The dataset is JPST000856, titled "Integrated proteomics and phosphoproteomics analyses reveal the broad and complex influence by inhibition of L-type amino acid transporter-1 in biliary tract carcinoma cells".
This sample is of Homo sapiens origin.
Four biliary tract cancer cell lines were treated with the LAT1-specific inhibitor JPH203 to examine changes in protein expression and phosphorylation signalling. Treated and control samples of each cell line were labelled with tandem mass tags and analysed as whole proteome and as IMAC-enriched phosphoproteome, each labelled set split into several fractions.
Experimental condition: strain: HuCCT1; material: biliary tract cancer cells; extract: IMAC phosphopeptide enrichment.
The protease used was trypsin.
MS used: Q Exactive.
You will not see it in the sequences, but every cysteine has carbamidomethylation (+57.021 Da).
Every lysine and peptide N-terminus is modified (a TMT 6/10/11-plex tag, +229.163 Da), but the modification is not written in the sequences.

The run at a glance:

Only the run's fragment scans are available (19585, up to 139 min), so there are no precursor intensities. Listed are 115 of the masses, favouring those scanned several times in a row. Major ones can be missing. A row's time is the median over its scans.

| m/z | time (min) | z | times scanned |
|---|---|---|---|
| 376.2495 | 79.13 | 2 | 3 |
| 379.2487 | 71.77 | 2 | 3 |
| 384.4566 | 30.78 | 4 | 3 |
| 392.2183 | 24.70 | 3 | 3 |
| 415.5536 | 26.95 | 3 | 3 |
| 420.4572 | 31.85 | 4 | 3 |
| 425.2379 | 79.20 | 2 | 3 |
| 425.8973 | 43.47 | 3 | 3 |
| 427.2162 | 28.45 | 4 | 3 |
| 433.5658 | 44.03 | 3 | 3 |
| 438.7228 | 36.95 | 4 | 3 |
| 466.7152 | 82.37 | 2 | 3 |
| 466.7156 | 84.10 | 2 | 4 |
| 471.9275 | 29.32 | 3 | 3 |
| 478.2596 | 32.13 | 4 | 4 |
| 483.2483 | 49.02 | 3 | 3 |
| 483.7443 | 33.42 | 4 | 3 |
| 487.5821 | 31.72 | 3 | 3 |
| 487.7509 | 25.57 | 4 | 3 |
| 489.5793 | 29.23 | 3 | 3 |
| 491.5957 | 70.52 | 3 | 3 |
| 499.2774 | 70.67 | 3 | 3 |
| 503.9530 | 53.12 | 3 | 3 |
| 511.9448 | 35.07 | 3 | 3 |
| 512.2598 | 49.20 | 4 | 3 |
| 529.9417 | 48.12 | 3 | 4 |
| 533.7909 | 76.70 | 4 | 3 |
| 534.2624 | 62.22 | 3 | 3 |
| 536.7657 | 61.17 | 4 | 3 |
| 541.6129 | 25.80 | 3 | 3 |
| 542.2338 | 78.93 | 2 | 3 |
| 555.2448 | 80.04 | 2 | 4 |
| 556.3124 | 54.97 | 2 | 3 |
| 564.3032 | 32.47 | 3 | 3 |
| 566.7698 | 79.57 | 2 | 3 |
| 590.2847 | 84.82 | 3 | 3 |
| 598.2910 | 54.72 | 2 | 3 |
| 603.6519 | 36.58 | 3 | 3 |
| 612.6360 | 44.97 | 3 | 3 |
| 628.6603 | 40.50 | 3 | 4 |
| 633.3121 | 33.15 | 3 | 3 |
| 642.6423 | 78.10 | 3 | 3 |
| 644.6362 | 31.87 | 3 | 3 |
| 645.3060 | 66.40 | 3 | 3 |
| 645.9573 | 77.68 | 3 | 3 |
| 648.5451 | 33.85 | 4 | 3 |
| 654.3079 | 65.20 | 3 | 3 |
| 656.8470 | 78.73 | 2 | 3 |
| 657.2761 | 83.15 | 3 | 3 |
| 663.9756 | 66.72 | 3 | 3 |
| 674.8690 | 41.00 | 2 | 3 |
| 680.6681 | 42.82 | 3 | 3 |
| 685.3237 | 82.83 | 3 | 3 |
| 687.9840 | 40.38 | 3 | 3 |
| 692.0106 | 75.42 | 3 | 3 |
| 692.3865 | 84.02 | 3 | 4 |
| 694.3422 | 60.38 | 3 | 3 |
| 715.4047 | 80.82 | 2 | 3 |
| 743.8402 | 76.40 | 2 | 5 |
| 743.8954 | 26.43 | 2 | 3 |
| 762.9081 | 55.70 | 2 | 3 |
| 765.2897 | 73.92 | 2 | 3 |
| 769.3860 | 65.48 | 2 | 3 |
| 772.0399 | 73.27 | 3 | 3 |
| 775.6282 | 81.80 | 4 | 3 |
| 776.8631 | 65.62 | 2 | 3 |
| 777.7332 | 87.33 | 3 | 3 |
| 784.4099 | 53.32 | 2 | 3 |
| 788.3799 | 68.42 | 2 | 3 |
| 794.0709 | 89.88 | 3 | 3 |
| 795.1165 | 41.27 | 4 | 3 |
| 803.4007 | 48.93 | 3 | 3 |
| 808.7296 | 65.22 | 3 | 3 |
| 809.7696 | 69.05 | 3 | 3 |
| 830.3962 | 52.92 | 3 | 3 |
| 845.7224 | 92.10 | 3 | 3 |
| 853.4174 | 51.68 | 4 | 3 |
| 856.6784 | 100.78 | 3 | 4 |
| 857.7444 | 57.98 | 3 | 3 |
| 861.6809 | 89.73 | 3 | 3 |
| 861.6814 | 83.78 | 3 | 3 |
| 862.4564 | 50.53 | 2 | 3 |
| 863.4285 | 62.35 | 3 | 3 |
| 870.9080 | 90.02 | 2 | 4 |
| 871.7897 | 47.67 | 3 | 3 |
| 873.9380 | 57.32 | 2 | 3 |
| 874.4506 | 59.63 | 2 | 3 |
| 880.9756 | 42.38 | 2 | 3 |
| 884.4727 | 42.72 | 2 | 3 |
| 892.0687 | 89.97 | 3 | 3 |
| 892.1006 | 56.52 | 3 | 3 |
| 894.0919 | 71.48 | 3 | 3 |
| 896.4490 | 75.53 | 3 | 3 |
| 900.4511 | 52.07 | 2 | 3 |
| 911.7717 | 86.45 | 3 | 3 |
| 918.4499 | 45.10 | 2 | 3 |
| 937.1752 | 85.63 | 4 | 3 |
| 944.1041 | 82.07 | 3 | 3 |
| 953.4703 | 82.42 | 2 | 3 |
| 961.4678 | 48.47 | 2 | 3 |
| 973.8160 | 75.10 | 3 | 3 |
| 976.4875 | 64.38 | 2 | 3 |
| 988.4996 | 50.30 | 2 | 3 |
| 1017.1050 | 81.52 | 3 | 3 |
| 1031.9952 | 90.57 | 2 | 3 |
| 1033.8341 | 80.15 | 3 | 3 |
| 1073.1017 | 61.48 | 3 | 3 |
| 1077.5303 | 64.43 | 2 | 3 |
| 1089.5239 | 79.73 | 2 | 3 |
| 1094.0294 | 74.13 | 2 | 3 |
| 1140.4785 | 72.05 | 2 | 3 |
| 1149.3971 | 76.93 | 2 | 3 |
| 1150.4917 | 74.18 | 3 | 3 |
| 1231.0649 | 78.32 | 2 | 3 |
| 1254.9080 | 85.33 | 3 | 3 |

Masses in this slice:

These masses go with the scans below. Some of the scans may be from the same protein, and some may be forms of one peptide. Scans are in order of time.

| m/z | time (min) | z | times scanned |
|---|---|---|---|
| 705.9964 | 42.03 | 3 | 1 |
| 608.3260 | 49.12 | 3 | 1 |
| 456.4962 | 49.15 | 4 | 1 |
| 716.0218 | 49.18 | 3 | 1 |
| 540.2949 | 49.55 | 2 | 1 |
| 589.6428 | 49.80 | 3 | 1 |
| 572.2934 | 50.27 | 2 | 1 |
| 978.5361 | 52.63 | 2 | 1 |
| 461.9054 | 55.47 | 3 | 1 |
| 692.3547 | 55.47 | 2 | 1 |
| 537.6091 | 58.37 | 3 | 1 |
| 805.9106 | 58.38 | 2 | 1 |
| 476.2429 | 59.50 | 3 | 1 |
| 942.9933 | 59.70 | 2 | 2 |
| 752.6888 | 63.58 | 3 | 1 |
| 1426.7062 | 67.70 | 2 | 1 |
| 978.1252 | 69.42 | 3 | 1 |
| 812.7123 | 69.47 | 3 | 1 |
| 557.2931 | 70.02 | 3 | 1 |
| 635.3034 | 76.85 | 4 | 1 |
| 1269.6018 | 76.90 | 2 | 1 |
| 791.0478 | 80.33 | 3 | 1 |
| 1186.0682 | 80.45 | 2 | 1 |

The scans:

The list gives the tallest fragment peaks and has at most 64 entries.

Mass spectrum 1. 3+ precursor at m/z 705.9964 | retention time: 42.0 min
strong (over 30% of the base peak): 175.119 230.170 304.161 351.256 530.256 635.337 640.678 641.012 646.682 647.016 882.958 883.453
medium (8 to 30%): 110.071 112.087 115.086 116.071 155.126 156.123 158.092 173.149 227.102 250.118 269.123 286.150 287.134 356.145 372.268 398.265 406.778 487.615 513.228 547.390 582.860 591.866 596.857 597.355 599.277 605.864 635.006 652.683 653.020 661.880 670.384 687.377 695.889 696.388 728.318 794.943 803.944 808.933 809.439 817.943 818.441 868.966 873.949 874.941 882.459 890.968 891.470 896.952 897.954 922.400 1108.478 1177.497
Ions assigned: y1 175.12; y2 304.16; y4 530.26; b2++ 372.27; y1-NH3 158.09; y2-H2O 286.15; y2-NH3 287.13; y4-NH3 513.23; y5-H3PO4 599.28; y6-H3PO4 728.32; y8-H3PO4 922.40; y9-H3PO4 1108.48; b3-H3PO4++ 406.78; b6-H3PO4++ 596.86; PEE internal 356.15; imm. H 110.07; imm. R-NH3 112.09; whole tag 230.17; b6-H3PO4++ M+1 597.36
Best candidate: KRS[+79.9663]WGHES[+79.9663]PEER
Estimated confidence: very strong, 99%
Competing matches: -
From: G patch domain-containing protein 8 (GPATCH8, Q9UKJ3)

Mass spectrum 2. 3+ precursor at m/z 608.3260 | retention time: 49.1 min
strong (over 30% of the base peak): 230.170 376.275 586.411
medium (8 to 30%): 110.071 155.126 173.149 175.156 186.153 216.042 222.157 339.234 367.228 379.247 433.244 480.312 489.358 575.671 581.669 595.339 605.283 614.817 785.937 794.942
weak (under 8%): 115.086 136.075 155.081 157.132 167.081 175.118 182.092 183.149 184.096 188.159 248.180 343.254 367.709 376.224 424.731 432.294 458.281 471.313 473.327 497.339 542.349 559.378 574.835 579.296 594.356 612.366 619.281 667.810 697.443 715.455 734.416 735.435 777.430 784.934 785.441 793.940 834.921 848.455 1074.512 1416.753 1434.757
Ions assigned: y1 376.28; y2 489.36; y3 586.41; y4 715.46; y7++ 614.82; b1 367.23; b2 480.31; b3 595.34; b4++ 376.22; b5++ 433.24; b7++ 619.28; b8++ 667.81; y4-H2O 697.44; b4-NH3 734.42; b4-NH3++ 367.71; b5-NH3 848.46; b5-NH3++ 424.73; a1 339.23; p-H3PO4+++ 575.67; imm. H 110.07; imm. Y 136.08; imm. Y(ph) 216.04; whole tag 230.17
Best candidate: HIDRNY[+79.9663]EPLK
Estimated confidence: very strong, 99%
Competing matches: -
From: Epidermal growth factor receptor kinase substrate 8 (EPS8, Q12929)

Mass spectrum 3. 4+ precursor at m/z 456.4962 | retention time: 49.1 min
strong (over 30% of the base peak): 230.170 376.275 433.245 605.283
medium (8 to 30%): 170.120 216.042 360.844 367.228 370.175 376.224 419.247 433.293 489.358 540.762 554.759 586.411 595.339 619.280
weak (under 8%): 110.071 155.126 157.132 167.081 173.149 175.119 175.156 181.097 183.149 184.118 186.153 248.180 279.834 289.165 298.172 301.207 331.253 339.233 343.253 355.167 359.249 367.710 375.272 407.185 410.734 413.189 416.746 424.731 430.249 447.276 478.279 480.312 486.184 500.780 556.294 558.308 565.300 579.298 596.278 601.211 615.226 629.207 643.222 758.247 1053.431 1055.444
Same neutral mass as scan 2, at another charge and at about the same time. Shared peaks include that scan's b2, b3, b4++, b5++, b7++, y1, y2 and y3.
Ions assigned: y1 376.28; y2 489.36; y3 586.41; b1 367.23; b1++ 184.12; b2 480.31; b3 595.34; b3++ 298.17; b4++ 376.22; b5++ 433.25; b5+++ 289.17; b6++ 554.76; b6+++ 370.18; b7++ 619.28; b7+++ 413.19; y1-NH3 359.25; b4-NH3++ 367.71; b5-NH3++ 424.73; a1 339.23; DRNY[+79.9663] internal 629.21; RNY[+79.9663]E internal 643.22; imm. H 110.07; imm. Y(ph) 216.04; whole tag 230.17
Best candidate: HIDRNY[+79.9663]EPLK
Estimated confidence: very strong, 99%
Competing matches: -
From: Epidermal growth factor receptor kinase substrate 8 (EPS8, Q12929)

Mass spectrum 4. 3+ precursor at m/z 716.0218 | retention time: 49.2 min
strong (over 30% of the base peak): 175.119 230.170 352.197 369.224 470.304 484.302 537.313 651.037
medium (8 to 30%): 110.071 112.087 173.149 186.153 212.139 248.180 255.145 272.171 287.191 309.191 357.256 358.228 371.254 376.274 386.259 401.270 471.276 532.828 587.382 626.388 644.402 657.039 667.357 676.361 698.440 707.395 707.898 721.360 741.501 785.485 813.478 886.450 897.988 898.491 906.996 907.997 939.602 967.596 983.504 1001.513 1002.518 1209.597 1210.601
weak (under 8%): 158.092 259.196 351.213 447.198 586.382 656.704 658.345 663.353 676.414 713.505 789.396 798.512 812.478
Ions assigned: y1 175.12; y2 272.17; y3 369.22; y5 537.31; b1 287.19; b3 741.50; b3++ 371.25; b5 967.60; b5++ 484.30; b6++ 532.83; y1-NH3 158.09; y2-NH3 255.15; y3-H2O 351.21; y3-NH3 352.20; y7-H3PO4 663.35; a1 259.20; a3 713.51; a5 939.60; imm. R-NH3 112.09; whole tag 230.17
Best candidate: GPKPEPPGS[+79.9663]GS[+79.9663]PAPPR
Estimated confidence: very strong, 99%
Competing matches: -
From: G patch domain-containing protein 8 (GPATCH8, Q9UKJ3)

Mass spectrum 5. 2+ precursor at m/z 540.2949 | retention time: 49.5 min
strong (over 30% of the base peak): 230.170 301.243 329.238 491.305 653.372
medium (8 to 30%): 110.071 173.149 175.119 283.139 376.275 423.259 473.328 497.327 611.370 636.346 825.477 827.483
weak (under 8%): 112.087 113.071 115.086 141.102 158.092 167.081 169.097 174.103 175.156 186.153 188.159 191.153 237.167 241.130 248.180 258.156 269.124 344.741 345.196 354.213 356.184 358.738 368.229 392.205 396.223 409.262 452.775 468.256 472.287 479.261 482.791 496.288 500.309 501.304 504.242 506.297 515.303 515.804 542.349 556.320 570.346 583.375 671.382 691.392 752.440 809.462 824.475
Ions assigned: y1 175.12; b1 329.24; b3 497.33; b4 611.37; y1-NH3 158.09; y2-H3PO4 258.16; y5-H3PO4 556.32; y6-H3PO4 653.37; a1 301.24; a4 583.38; p-H3PO4++ 491.31; PAN internal 283.14; PANI internal 396.22; imm. R-NH3 112.09; whole tag 230.17
Best candidate: VPANIT[+79.9663]R
Estimated confidence: very strong, 99%
Competing matches: -
From: Epidermal growth factor receptor kinase substrate 8 (EPS8, Q12929)

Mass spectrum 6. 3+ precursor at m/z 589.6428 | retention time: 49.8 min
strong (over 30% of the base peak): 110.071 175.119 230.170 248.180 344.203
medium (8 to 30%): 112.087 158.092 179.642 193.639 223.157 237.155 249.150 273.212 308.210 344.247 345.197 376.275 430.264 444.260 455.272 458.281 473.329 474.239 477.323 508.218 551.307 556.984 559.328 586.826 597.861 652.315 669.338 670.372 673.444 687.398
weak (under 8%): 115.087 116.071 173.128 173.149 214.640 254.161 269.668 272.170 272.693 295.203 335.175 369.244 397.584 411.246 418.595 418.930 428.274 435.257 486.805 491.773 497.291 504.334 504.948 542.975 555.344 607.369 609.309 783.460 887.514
Ions assigned: y1 175.12; y3 428.27; y3++ 214.64; b1++ 193.64; b2++ 237.16; b4 687.40; b4++ 344.20; b6 887.51; b6++ 444.26; b9++ 586.83; y1-NH3 158.09; y3-NH3 411.25; y4-H3PO4 497.29; y4-H3PO4++ 249.15; y6-H3PO4 669.34; y6-H3PO4++ 335.18; y9-H3PO4++ 491.77; b3-NH3 555.34; b4-NH3 670.37; b5-NH3 783.46; b6-H2O++ 435.26; p-H3PO4+++ 556.98; imm. R-NH3 112.09; whole tag 230.17
Best candidate: RSVDISLGDS[+79.9663]PRR
Estimated confidence: very strong, 99%
Competing matches: -
From: Pleckstrin homology domain-containing family A member 7 (PLEKHA7, Q6IQ23)

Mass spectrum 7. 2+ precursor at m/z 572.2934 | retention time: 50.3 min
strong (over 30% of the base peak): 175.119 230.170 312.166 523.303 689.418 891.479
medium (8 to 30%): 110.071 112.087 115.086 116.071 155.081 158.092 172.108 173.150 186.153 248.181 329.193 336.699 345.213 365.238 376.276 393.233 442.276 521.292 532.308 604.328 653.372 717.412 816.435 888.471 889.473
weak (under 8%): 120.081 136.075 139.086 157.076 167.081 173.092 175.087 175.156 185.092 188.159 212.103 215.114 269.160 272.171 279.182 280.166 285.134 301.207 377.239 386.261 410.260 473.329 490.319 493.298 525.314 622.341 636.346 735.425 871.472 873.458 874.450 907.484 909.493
Ions assigned: y1 175.12; y3 329.19; y4 442.28; b1 393.23; b2 521.29; y1-NH3 158.09; y2-NH3 215.11; y3-NH3 312.17; y5-H3PO4 525.31; y6-H3PO4 653.37; b3-H3PO4 604.33; b4-H3PO4 717.41; a1 365.24; a2 493.30; p-H3PO4++ 523.30; imm. R-NH3 112.09; imm. Y 136.08; whole tag 230.17
Best candidate: YQT[+79.9663]LPGR
Estimated confidence: very strong, 99%
Competing matches: -
From: Pleckstrin homology domain-containing family A member 7 (PLEKHA7, Q6IQ23)

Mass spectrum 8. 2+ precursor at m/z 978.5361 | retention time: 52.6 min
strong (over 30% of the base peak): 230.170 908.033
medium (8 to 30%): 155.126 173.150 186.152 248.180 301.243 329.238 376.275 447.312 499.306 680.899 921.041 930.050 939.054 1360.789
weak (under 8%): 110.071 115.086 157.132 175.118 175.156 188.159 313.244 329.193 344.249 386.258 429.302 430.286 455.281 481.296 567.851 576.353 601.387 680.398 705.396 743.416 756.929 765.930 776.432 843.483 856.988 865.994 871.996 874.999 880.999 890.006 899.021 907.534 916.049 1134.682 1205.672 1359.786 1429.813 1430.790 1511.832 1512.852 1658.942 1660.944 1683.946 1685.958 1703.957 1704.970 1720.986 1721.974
Ions assigned: y1 376.28; y2 447.31; y3 576.35; y4 705.40; y5 776.43; y8 1359.79; y8++ 680.40; b1 329.24; b2 430.29; y2-H2O 429.30; b3-H3PO4 499.31; a1 301.24; whole tag 230.17
Best candidate: VTS[+79.9663]PEKAEEAK
Estimated confidence: very strong, 99%
Competing matches: -
From: cAMP-regulated phosphoprotein 19 (ARPP19, P56211)

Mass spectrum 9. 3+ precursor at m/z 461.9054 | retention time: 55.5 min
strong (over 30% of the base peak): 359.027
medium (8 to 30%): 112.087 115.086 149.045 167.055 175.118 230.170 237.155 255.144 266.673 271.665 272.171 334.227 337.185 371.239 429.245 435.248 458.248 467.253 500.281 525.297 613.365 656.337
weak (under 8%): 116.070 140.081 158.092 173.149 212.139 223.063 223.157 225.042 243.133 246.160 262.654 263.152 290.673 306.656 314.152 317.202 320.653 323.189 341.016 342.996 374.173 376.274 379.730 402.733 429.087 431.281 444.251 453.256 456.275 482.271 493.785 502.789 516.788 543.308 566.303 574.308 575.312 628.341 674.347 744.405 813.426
Ions assigned: y1 175.12; y2 272.17; y3 371.24; y4 500.28; y5 613.37; y6 744.41; b1 317.20; b2++ 237.16; b3++ 320.65; y1-NH3 158.09; y2-NH3 255.14; y4-H2O 482.27; y7-H3PO4 813.43; b2-NH3 456.28; b3-H3PO4++ 271.67; b4-H3PO4++ 337.19; b6-H3PO4++ 458.25; p-H3PO4+++ 429.25; MLE internal 374.17; imm. R-NH3 112.09; whole tag 230.17
Best candidate: SRS[+79.9663]MLEVPR
Estimated confidence: very strong, 99%
Competing matches: -
From: Pleckstrin homology domain-containing family A member 7 (PLEKHA7, Q6IQ23)

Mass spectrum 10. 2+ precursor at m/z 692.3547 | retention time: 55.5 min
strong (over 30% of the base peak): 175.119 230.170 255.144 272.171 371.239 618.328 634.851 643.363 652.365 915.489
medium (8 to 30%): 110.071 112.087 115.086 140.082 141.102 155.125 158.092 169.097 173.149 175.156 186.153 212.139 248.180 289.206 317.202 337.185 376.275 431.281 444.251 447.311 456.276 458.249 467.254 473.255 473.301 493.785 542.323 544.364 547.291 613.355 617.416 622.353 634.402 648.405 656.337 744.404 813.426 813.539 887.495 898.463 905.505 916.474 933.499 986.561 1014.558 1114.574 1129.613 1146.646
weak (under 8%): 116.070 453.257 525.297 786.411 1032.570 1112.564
The same neutral mass as scan 9, at another charge and at about the same time. The peaks in common include that scan's b1, y1, y2, y3 and y6.
Ions assigned: y1 175.12; y2 272.17; y3 371.24; y6 744.40; b1 317.20; b2 473.30; y1-NH3 158.09; y2-NH3 255.14; y7-H3PO4 813.43; b2-NH3 456.28; b3-H3PO4 542.32; b4-H3PO4++ 337.19; b6-H3PO4 915.49; b6-H3PO4++ 458.25; b7-H3PO4 1014.56; a1 289.21; p-H3PO4++ 643.36; imm. R-NH3 112.09; whole tag 230.17
Best candidate: SRS[+79.9663]MLEVPR
Estimated confidence: very strong, 99%
Competing matches: -
From: Pleckstrin homology domain-containing family A member 7 (PLEKHA7, Q6IQ23)

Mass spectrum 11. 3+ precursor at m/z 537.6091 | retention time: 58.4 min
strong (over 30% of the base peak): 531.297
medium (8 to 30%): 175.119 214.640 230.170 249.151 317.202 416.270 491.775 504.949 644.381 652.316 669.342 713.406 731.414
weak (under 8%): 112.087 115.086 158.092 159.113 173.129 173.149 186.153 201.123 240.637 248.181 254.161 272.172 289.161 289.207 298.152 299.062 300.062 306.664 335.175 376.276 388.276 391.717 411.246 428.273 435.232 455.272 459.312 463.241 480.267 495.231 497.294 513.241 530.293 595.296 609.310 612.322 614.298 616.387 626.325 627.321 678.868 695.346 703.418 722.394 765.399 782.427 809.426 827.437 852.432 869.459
Relative to scan 6, this peptide measures about 156.10 Da lighter. Shared peaks include that scan's y1, y3 and y3++. Moved by the same mass: that scan's b4 to 531.30 (b3 here), b6 to 731.41 (b5 here).
Ions assigned: y1 175.12; y3 428.27; y3++ 214.64; b1 317.20; b2 416.27; b3 531.30; b4 644.38; b5 731.41; y1-NH3 158.09; y3-NH3 411.25; y4-H3PO4 497.29; y4-H3PO4++ 249.15; y5-H3PO4 612.32; y5-H3PO4++ 306.66; y6-H3PO4 669.34; y6-H3PO4++ 335.18; y7-H3PO4 782.43; y7-H3PO4++ 391.72; y8-H3PO4 869.46; y8-H3PO4++ 435.23; y9-H3PO4++ 491.78; b5-H2O 713.41; a1 289.21; a2 388.28; a4 616.39; a5 703.42; p-H3PO4+++ 504.95; IS-CO internal 173.13; IS internal 201.12; PR internal 254.16; imm. R-NH3 112.09; whole tag 230.17
Best candidate: SVDISLGDS[+79.9663]PRR
Estimated confidence: very strong, 99%
Competing matches: -
From: Pleckstrin homology domain-containing family A member 7 (PLEKHA7, Q6IQ23)

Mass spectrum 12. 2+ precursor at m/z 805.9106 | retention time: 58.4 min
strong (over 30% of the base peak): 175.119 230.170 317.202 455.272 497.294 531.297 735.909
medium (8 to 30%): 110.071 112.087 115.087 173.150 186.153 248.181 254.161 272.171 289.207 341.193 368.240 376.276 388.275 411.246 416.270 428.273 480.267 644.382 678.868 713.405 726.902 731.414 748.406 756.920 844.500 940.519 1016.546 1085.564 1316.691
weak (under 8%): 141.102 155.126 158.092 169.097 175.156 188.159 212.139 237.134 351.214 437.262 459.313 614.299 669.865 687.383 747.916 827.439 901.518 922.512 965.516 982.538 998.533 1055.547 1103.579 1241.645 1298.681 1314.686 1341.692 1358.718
The same neutral mass as scan 11, in a different charge state and at about the same time. The peaks in common include that scan's b1, b2, b3, b4, b5, y1 and y3.
Ions assigned: y1 175.12; y3 428.27; b1 317.20; b2 416.27; b3 531.30; b4 644.38; b5 731.41; b6 844.50; b7 901.52; b8 1016.55; y1-NH3 158.09; y3-NH3 411.25; y4-H3PO4 497.29; y9-H3PO4 982.54; b5-H2O 713.41; b8-H2O 998.53; b9-H3PO4 1085.56; b11-H3PO4++ 669.87; a1 289.21; a2 388.28; p-H3PO4++ 756.92; PR internal 254.16; imm. R-NH3 112.09; whole tag 230.17
Best candidate: SVDISLGDS[+79.9663]PRR
Estimated confidence: very strong, 99%
Competing matches: -
From: Pleckstrin homology domain-containing family A member 7 (PLEKHA7, Q6IQ23)

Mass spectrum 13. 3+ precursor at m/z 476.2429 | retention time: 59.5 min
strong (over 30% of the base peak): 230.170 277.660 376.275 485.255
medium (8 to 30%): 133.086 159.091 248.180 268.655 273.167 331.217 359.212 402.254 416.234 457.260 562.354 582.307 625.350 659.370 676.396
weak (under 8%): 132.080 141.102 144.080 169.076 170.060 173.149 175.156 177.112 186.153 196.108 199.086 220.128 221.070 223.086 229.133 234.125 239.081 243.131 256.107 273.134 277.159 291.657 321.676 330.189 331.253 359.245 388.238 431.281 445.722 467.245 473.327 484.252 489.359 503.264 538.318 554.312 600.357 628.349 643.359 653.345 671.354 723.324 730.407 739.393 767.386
Ions assigned: y1 376.28; y2 562.35; y3 676.40; b1 359.21; b2 416.23; y1-NH3 359.25; y2-NH3++ 273.17; y3-NH3 659.37; y3-NH3++ 330.19; y4-NH3 730.41; y6-H3PO4++ 457.26; b3-H3PO4 485.26; b4-H3PO4 582.31; b5-H3PO4 653.35; b6-H3PO4 767.39; a1 331.22; a2 388.24; imm. W 159.09; whole tag 230.17
Best candidate: EGS[+79.9663]PANWK
Estimated confidence: very strong, 99%
Competing matches: -
From: Actin-like protein 6A (ACTL6A, O96019)

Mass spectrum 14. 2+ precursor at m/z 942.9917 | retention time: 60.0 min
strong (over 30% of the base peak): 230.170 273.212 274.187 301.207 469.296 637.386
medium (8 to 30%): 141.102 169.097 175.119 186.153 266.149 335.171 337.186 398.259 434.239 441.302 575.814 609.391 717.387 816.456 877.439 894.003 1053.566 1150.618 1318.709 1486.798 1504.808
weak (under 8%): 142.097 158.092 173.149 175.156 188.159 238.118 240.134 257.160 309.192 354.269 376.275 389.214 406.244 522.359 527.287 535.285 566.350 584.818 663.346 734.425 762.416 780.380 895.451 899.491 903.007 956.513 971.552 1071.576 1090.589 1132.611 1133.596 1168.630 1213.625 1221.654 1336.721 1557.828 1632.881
Ions assigned: y1 175.12; y2 274.19; y3 389.21; y6 717.39; y7 816.46; b1 301.21; b2 398.26; b3 469.30; b4 566.35; b5 637.39; y1-NH3 158.09; y2-NH3 257.16; y8-H3PO4 899.49; y9-H3PO4 956.51; y10-H3PO4 1053.57; y10-H3PO4++ 527.29; y11-H3PO4 1150.62; y11-H3PO4++ 575.81; y12-H3PO4 1221.65; y13-H3PO4 1318.71; y15-H3PO4 1486.80; b9-H3PO4 971.55; a1 273.21; a3 441.30; a5 609.39; p-H3PO4++ 894.00; PA-CO internal 141.10; PA internal 169.10; APA internal 240.13; PAP internal 266.15; PAPA internal 337.19; PAPAP internal 434.24; whole tag 230.17
Best candidate: APAPAPPGT[+79.9663]VTQVDVR
Estimated confidence: very strong, 99%
Competing matches: -
From: Epidermal growth factor receptor kinase substrate 8 (EPS8, Q12929)

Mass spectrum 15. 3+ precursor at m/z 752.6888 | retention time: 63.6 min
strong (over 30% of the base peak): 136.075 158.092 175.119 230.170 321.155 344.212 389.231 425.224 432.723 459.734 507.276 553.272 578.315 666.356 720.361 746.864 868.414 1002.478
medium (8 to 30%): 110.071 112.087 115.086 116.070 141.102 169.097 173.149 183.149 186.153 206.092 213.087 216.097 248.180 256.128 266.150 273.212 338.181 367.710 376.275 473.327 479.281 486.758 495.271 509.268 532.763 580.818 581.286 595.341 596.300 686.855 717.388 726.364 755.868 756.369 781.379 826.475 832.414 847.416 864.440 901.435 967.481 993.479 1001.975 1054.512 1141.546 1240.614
Ions assigned: y1 175.12; y2 338.18; y4 553.27; y5 666.36; y6 781.38; y7 868.41; y8 967.48; y9 1054.51; y10 1141.55; y11 1240.61; b1 344.21; b2 507.28; b3 578.32; b4++ 367.71; b5++ 425.22; y1-NH3 158.09; y2-NH3 321.16; b4-NH3 717.39; b5-NH3 832.41; b6-H3PO4++ 459.73; b7-H3PO4++ 509.27; b9-H3PO4++ 596.30; b12-H3PO4++ 746.86; a2 479.28; SQ internal 216.10; imm. R-NH3 112.09; imm. Y 136.08; whole tag 230.17
Best candidate: NYARDS[+79.9663]VSSVSDISQYR
Estimated confidence: very strong, 99%
Competing matches: -
From: Epidermal growth factor receptor kinase substrate 8 (EPS8, Q12929)

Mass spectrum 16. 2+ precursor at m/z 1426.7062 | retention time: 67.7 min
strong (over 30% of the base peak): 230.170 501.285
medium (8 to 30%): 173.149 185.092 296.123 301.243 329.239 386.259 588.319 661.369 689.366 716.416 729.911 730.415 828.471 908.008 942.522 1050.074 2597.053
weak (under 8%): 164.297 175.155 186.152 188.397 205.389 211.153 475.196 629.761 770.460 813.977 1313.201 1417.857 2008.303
Ions assigned: b1 329.24; b2 386.26; b3 501.29; b4 588.32; b5 689.37; b15++ 942.52; y2-H3PO4 185.09; a1 301.24; a5 661.37; PVSEK internal 770.46; whole tag 230.17
Best candidate: VGDSTPVSEKPVSAAVDANASES[+79.9663]P
Estimated confidence: moderate, 80%
Competing matches: VGDSTPVSEKPVSAAVDANAS[+79.9663]ESP, very weak, 5%
Positional isomers that this scan does not fully resolve.
From: Golgi reassembly-stacking protein 2 (GORASP2, Q9H8Y8)

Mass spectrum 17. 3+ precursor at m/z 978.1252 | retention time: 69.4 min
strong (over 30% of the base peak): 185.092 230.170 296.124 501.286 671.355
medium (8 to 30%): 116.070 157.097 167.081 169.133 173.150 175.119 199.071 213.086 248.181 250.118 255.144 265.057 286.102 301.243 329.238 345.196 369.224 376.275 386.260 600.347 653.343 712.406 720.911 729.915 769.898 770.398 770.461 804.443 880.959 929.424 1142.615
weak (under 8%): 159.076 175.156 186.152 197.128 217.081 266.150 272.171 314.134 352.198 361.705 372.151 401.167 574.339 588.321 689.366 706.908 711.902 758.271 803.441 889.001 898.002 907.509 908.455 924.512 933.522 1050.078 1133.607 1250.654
Ions assigned: y1 116.07; b1 329.24; b2 386.26; b3 501.29; b4 588.32; b5 689.37; b10++ 769.90; y2-H3PO4 185.09; y2-H2O 265.06; y3-H3PO4 314.13; y4-H3PO4 401.17; b5-H2O 671.36; b10-H3PO4++ 720.91; b14-H3PO4++ 898.00; b15-H3PO4++ 933.52; a1 301.24; DANA internal 372.15; whole tag 230.17; b10++ M+1 770.40
Best candidate: VGDSTPVS[+79.9663]EKPVSAAVDANASES[+79.9663]P
Estimated confidence: moderate, 65%
Competing matches: VGDST[+79.9663]PVSEKPVSAAVDANASES[+79.9663]P, very weak, 30%
Positional isomers that this scan does not fully resolve.
From: Golgi reassembly-stacking protein 2 (GORASP2, Q9H8Y8)

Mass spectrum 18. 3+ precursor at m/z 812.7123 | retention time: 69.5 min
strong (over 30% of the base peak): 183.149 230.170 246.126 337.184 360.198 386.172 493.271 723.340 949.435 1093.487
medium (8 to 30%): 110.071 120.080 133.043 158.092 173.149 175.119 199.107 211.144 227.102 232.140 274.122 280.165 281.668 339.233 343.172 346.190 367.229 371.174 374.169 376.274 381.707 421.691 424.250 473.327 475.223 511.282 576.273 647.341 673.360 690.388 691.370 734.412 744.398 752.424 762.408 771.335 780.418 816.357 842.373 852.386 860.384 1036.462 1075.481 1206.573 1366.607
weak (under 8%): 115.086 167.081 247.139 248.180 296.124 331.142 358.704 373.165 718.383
Ions assigned: y1 175.12; y2 232.14; y3 360.20; y4 475.22; y5 576.27; y6 723.34; y7 852.39; y8 949.44; y9 1036.46; y10 1093.49; y11 1206.57; y12 1366.61; b1 367.23; b2 424.25; b3++ 296.12; b6 860.38; y1-NH3 158.09; y3-NH3 343.17; y10-H2O 1075.48; b3-H3PO4 493.27; b3-H3PO4++ 247.14; b5-H3PO4 691.37; b5-H2O 771.34; b5-H3PO4++ 346.19; b5-H2O++ 386.17; b6-H3PO4 762.41; b6-H2O 842.37; b6-H3PO4++ 381.71; b6-H2O++ 421.69; a1 339.23; PI-CO internal 183.15; PT internal 199.11; PI internal 211.14; PE internal 227.10; IC-CO internal 246.13; IC internal 274.12; CLG internal 331.14; PIC internal 371.17; PEF internal 374.17; imm. H 110.07; imm. F 120.08; imm. C(cam) 133.04; whole tag 230.17
Best candidate: HGS[+79.9663]PTAPICLGSPEFTDQGR
Estimated confidence: strong, 95%
Competing matches: -
From: Pleckstrin homology domain-containing family A member 7 (PLEKHA7, Q6IQ23)

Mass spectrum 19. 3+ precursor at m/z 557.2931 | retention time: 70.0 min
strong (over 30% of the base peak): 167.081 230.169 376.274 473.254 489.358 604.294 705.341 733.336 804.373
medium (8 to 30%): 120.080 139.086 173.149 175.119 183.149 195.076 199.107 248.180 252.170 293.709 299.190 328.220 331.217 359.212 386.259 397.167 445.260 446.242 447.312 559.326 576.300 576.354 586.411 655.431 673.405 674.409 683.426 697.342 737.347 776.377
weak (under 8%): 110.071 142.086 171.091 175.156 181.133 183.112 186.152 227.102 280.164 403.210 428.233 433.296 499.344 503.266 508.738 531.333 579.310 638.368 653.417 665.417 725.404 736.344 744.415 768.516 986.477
Ions assigned: y1 376.27; y2 489.36; y3 586.41; y3++ 293.71; b1 359.21; b2 473.25; b3 604.29; b4 733.34; b5 804.37; y4-H3PO4 655.43; y4-H3PO4++ 328.22; y5-H3PO4 768.52; b7-H3PO4 986.48; a1 331.22; a2 445.26; a3 576.30; a4 705.34; a5 776.38; whole tag 230.17
Best candidate: ENMEAIS[+79.9663]PLK
Estimated confidence: very strong, 99%
Competing matches: -
From: Actin-like protein 6A (ACTL6A, O96019)

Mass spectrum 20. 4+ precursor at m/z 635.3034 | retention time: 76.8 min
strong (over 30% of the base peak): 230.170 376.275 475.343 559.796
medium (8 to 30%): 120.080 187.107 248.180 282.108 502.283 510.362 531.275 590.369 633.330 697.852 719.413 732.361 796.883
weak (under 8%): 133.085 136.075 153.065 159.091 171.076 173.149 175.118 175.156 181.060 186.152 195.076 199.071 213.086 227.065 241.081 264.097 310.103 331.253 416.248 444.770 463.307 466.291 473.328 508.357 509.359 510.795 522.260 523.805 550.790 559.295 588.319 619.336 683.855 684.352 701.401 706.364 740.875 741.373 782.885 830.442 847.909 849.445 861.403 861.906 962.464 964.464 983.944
Ions assigned: y1 376.28; y2 475.34; y3 590.37; y4 719.41; b1 416.25; b2 531.28; b3++ 444.77; b4++ 502.28; b5++ 559.80; b6++ 633.33; b7++ 697.85; y4-H2O 701.40; y5-H2O 830.44; b5-H2O++ 550.79; b8-H3PO4++ 732.36; b9-H3PO4++ 796.88; b10-H3PO4++ 861.40; DKD internal 588.32; imm. F 120.08; imm. W 159.09; whole tag 230.17; b10-H3PO4++ M+1 861.91
Best candidate: WDKDDFES[+79.9663]EEEDVK
Estimated confidence: very strong, 99%
Competing matches: -
From: E3 ubiquitin-protein ligase RBBP6 (RBBP6, Q7Z6E9)

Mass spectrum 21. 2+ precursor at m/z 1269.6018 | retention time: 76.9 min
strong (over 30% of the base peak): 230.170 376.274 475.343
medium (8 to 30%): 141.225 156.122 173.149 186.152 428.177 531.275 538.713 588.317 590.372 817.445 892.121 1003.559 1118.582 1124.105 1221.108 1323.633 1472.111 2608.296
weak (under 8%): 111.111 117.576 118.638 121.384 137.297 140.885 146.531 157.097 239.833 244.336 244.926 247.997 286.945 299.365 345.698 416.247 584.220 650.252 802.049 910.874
Same neutral mass as scan 20, at another charge and at about the same time. Recurring here: scan 20's b1, b2, y1, y2 and y3.
Ions assigned: y1 376.27; y2 475.34; y3 590.37; b1 416.25; b2 531.28; b4 1003.56; b5 1118.58; DKD internal 588.32; whole tag 230.17
Best candidate: WDKDDFES[+79.9663]EEEDVK
Estimated confidence: very strong, 99%
Competing matches: -
From: E3 ubiquitin-protein ligase RBBP6 (RBBP6, Q7Z6E9)

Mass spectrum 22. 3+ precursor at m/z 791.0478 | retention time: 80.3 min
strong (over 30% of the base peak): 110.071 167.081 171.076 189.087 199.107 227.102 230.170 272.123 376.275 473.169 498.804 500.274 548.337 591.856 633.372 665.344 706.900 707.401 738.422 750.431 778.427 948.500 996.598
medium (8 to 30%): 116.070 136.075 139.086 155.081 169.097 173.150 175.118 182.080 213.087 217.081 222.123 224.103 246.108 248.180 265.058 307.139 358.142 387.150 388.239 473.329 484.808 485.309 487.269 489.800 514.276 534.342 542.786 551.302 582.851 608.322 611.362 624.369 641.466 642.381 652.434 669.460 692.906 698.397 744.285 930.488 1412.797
Ions assigned: b4 669.46; b7 996.60; b7++ 498.80; b8++ 548.34; b9++ 591.86; b10++ 642.38; b11 1412.80; b11++ 706.90; y2-H3PO4 189.09; b4-NH3 652.43; b7-H2O++ 489.80; b9-H2O++ 582.85; b10-H2O++ 633.37; b11-NH3++ 698.40; a4 641.47; PEM internal 358.14; PEMD internal 473.17; whole tag 230.17; b11++ M+1 707.40
Best candidate: RLAVPTEVSTEVPEMDTS[+79.9663]T
Estimated confidence: moderate, 65%
Competing matches: RLAVPTEVSTEVPEMDT[+79.9663]ST, very weak, 20%
Positional isomers that this scan does not fully resolve.
From: Zinc finger protein 593 (ZNF593, O00488)

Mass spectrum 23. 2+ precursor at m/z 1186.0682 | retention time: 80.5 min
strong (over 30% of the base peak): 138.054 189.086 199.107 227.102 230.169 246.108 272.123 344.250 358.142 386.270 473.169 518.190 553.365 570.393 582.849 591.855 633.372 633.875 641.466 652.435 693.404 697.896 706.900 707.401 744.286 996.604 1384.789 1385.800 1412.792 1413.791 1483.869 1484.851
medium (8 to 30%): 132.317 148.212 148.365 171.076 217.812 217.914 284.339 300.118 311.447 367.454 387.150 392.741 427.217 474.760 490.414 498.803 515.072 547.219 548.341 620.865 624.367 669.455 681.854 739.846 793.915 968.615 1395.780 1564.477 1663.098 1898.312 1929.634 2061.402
Ions assigned: b1 386.27; b3 570.39; b4 669.46; b7 996.60; b9++ 591.86; b11 1412.79; b11++ 706.90; y2-H3PO4 189.09; b3-NH3 553.37; b4-NH3 652.44; b9-H2O++ 582.85; b10-H2O++ 633.37; b11-H2O++ 697.90; a4 641.47; PEM internal 358.14; VPTE internal 427.22; PEMD internal 473.17; whole tag 230.17; b11++ M+1 707.40; b11 M+1 1413.79
Best candidate: RLAVPTEVSTEVPEMDTS[+79.9663]T
Estimated confidence: weak, 60%
Competing matches: RLAVPTEVSTEVPEMDT[+79.9663]ST, very weak, 30%
Positional isomers that this scan does not fully resolve.
From: Zinc finger protein 593 (ZNF593, O00488)

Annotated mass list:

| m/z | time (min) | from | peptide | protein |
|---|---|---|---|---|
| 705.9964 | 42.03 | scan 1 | KRS[+79.9663]WGHES[+79.9663]PEER | GPATCH8 |
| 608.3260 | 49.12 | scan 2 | HIDRNY[+79.9663]EPLK | EPS8 |
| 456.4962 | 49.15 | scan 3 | HIDRNY[+79.9663]EPLK | EPS8 |
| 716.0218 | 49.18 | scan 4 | GPKPEPPGS[+79.9663]GS[+79.9663]PAPPR | GPATCH8 |
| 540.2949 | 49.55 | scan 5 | VPANIT[+79.9663]R | EPS8 |
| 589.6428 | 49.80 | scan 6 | RSVDISLGDS[+79.9663]PRR | PLEKHA7 |
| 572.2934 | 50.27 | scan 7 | YQT[+79.9663]LPGR | PLEKHA7 |
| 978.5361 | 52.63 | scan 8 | VTS[+79.9663]PEKAEEAK | ARPP19 |
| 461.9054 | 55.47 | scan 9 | SRS[+79.9663]MLEVPR | PLEKHA7 |
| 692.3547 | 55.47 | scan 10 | SRS[+79.9663]MLEVPR | PLEKHA7 |
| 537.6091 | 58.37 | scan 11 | SVDISLGDS[+79.9663]PRR | PLEKHA7 |
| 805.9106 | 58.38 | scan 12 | SVDISLGDS[+79.9663]PRR | PLEKHA7 |
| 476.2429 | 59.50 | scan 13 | EGS[+79.9663]PANWK | ACTL6A |
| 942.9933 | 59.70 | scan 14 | APAPAPPGT[+79.9663]VTQVDVR | EPS8 |
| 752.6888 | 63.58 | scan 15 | NYARDS[+79.9663]VSSVSDISQYR | EPS8 |
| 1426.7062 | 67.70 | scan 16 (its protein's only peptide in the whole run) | VGDSTPVSEKPVSAAVDANASES[+79.9663]P (site uncertain) | GORASP2 (rests on one peptide) |
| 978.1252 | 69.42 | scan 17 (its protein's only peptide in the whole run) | VGDSTPVS[+79.9663]EKPVSAAVDANASES[+79.9663]P (site uncertain) | GORASP2 (rests on one peptide) |
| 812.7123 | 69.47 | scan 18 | HGS[+79.9663]PTAPICLGSPEFTDQGR | PLEKHA7 |
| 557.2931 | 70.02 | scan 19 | ENMEAIS[+79.9663]PLK | ACTL6A |
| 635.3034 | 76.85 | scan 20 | WDKDDFES[+79.9663]EEEDVK | RBBP6 |
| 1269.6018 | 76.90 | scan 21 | WDKDDFES[+79.9663]EEEDVK | RBBP6 |
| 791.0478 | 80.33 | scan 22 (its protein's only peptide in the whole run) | RLAVPTEVSTEVPEMDTS[+79.9663]T (site uncertain) | ZNF593 (rests on one peptide) |
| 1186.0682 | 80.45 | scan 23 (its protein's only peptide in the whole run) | RLAVPTEVSTEVPEMDTS[+79.9663]T (site uncertain) | ZNF593 (rests on one peptide) |

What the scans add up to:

- Scans 1 and 4: 2 peptides of G patch domain-containing protein 8 (GPATCH8, Q9UKJ3). These scans cover residues 730-745 and 1007-1018 of its 1502 residues.
- Scans 2, 3, 5, 14 and 15: 4 peptides of Epidermal growth factor receptor kinase substrate 8 (EPS8, Q12929). These scans cover residues 50-66, 215-230, 520-529 and 650-656 of its 822 residues.
- Scans 6, 7, 9, 10, 11, 12 and 18: 5 peptides of Pleckstrin homology domain-containing family A member 7 (PLEKHA7, Q6IQ23). These scans cover residues 534-562, 603-615 and 1011-1017 of its 1121 residues.
- Scans 13 and 19: 2 peptides of Actin-like protein 6A (ACTL6A, O96019). These scans cover residues 80-89 and 231-238 of its 429 residues.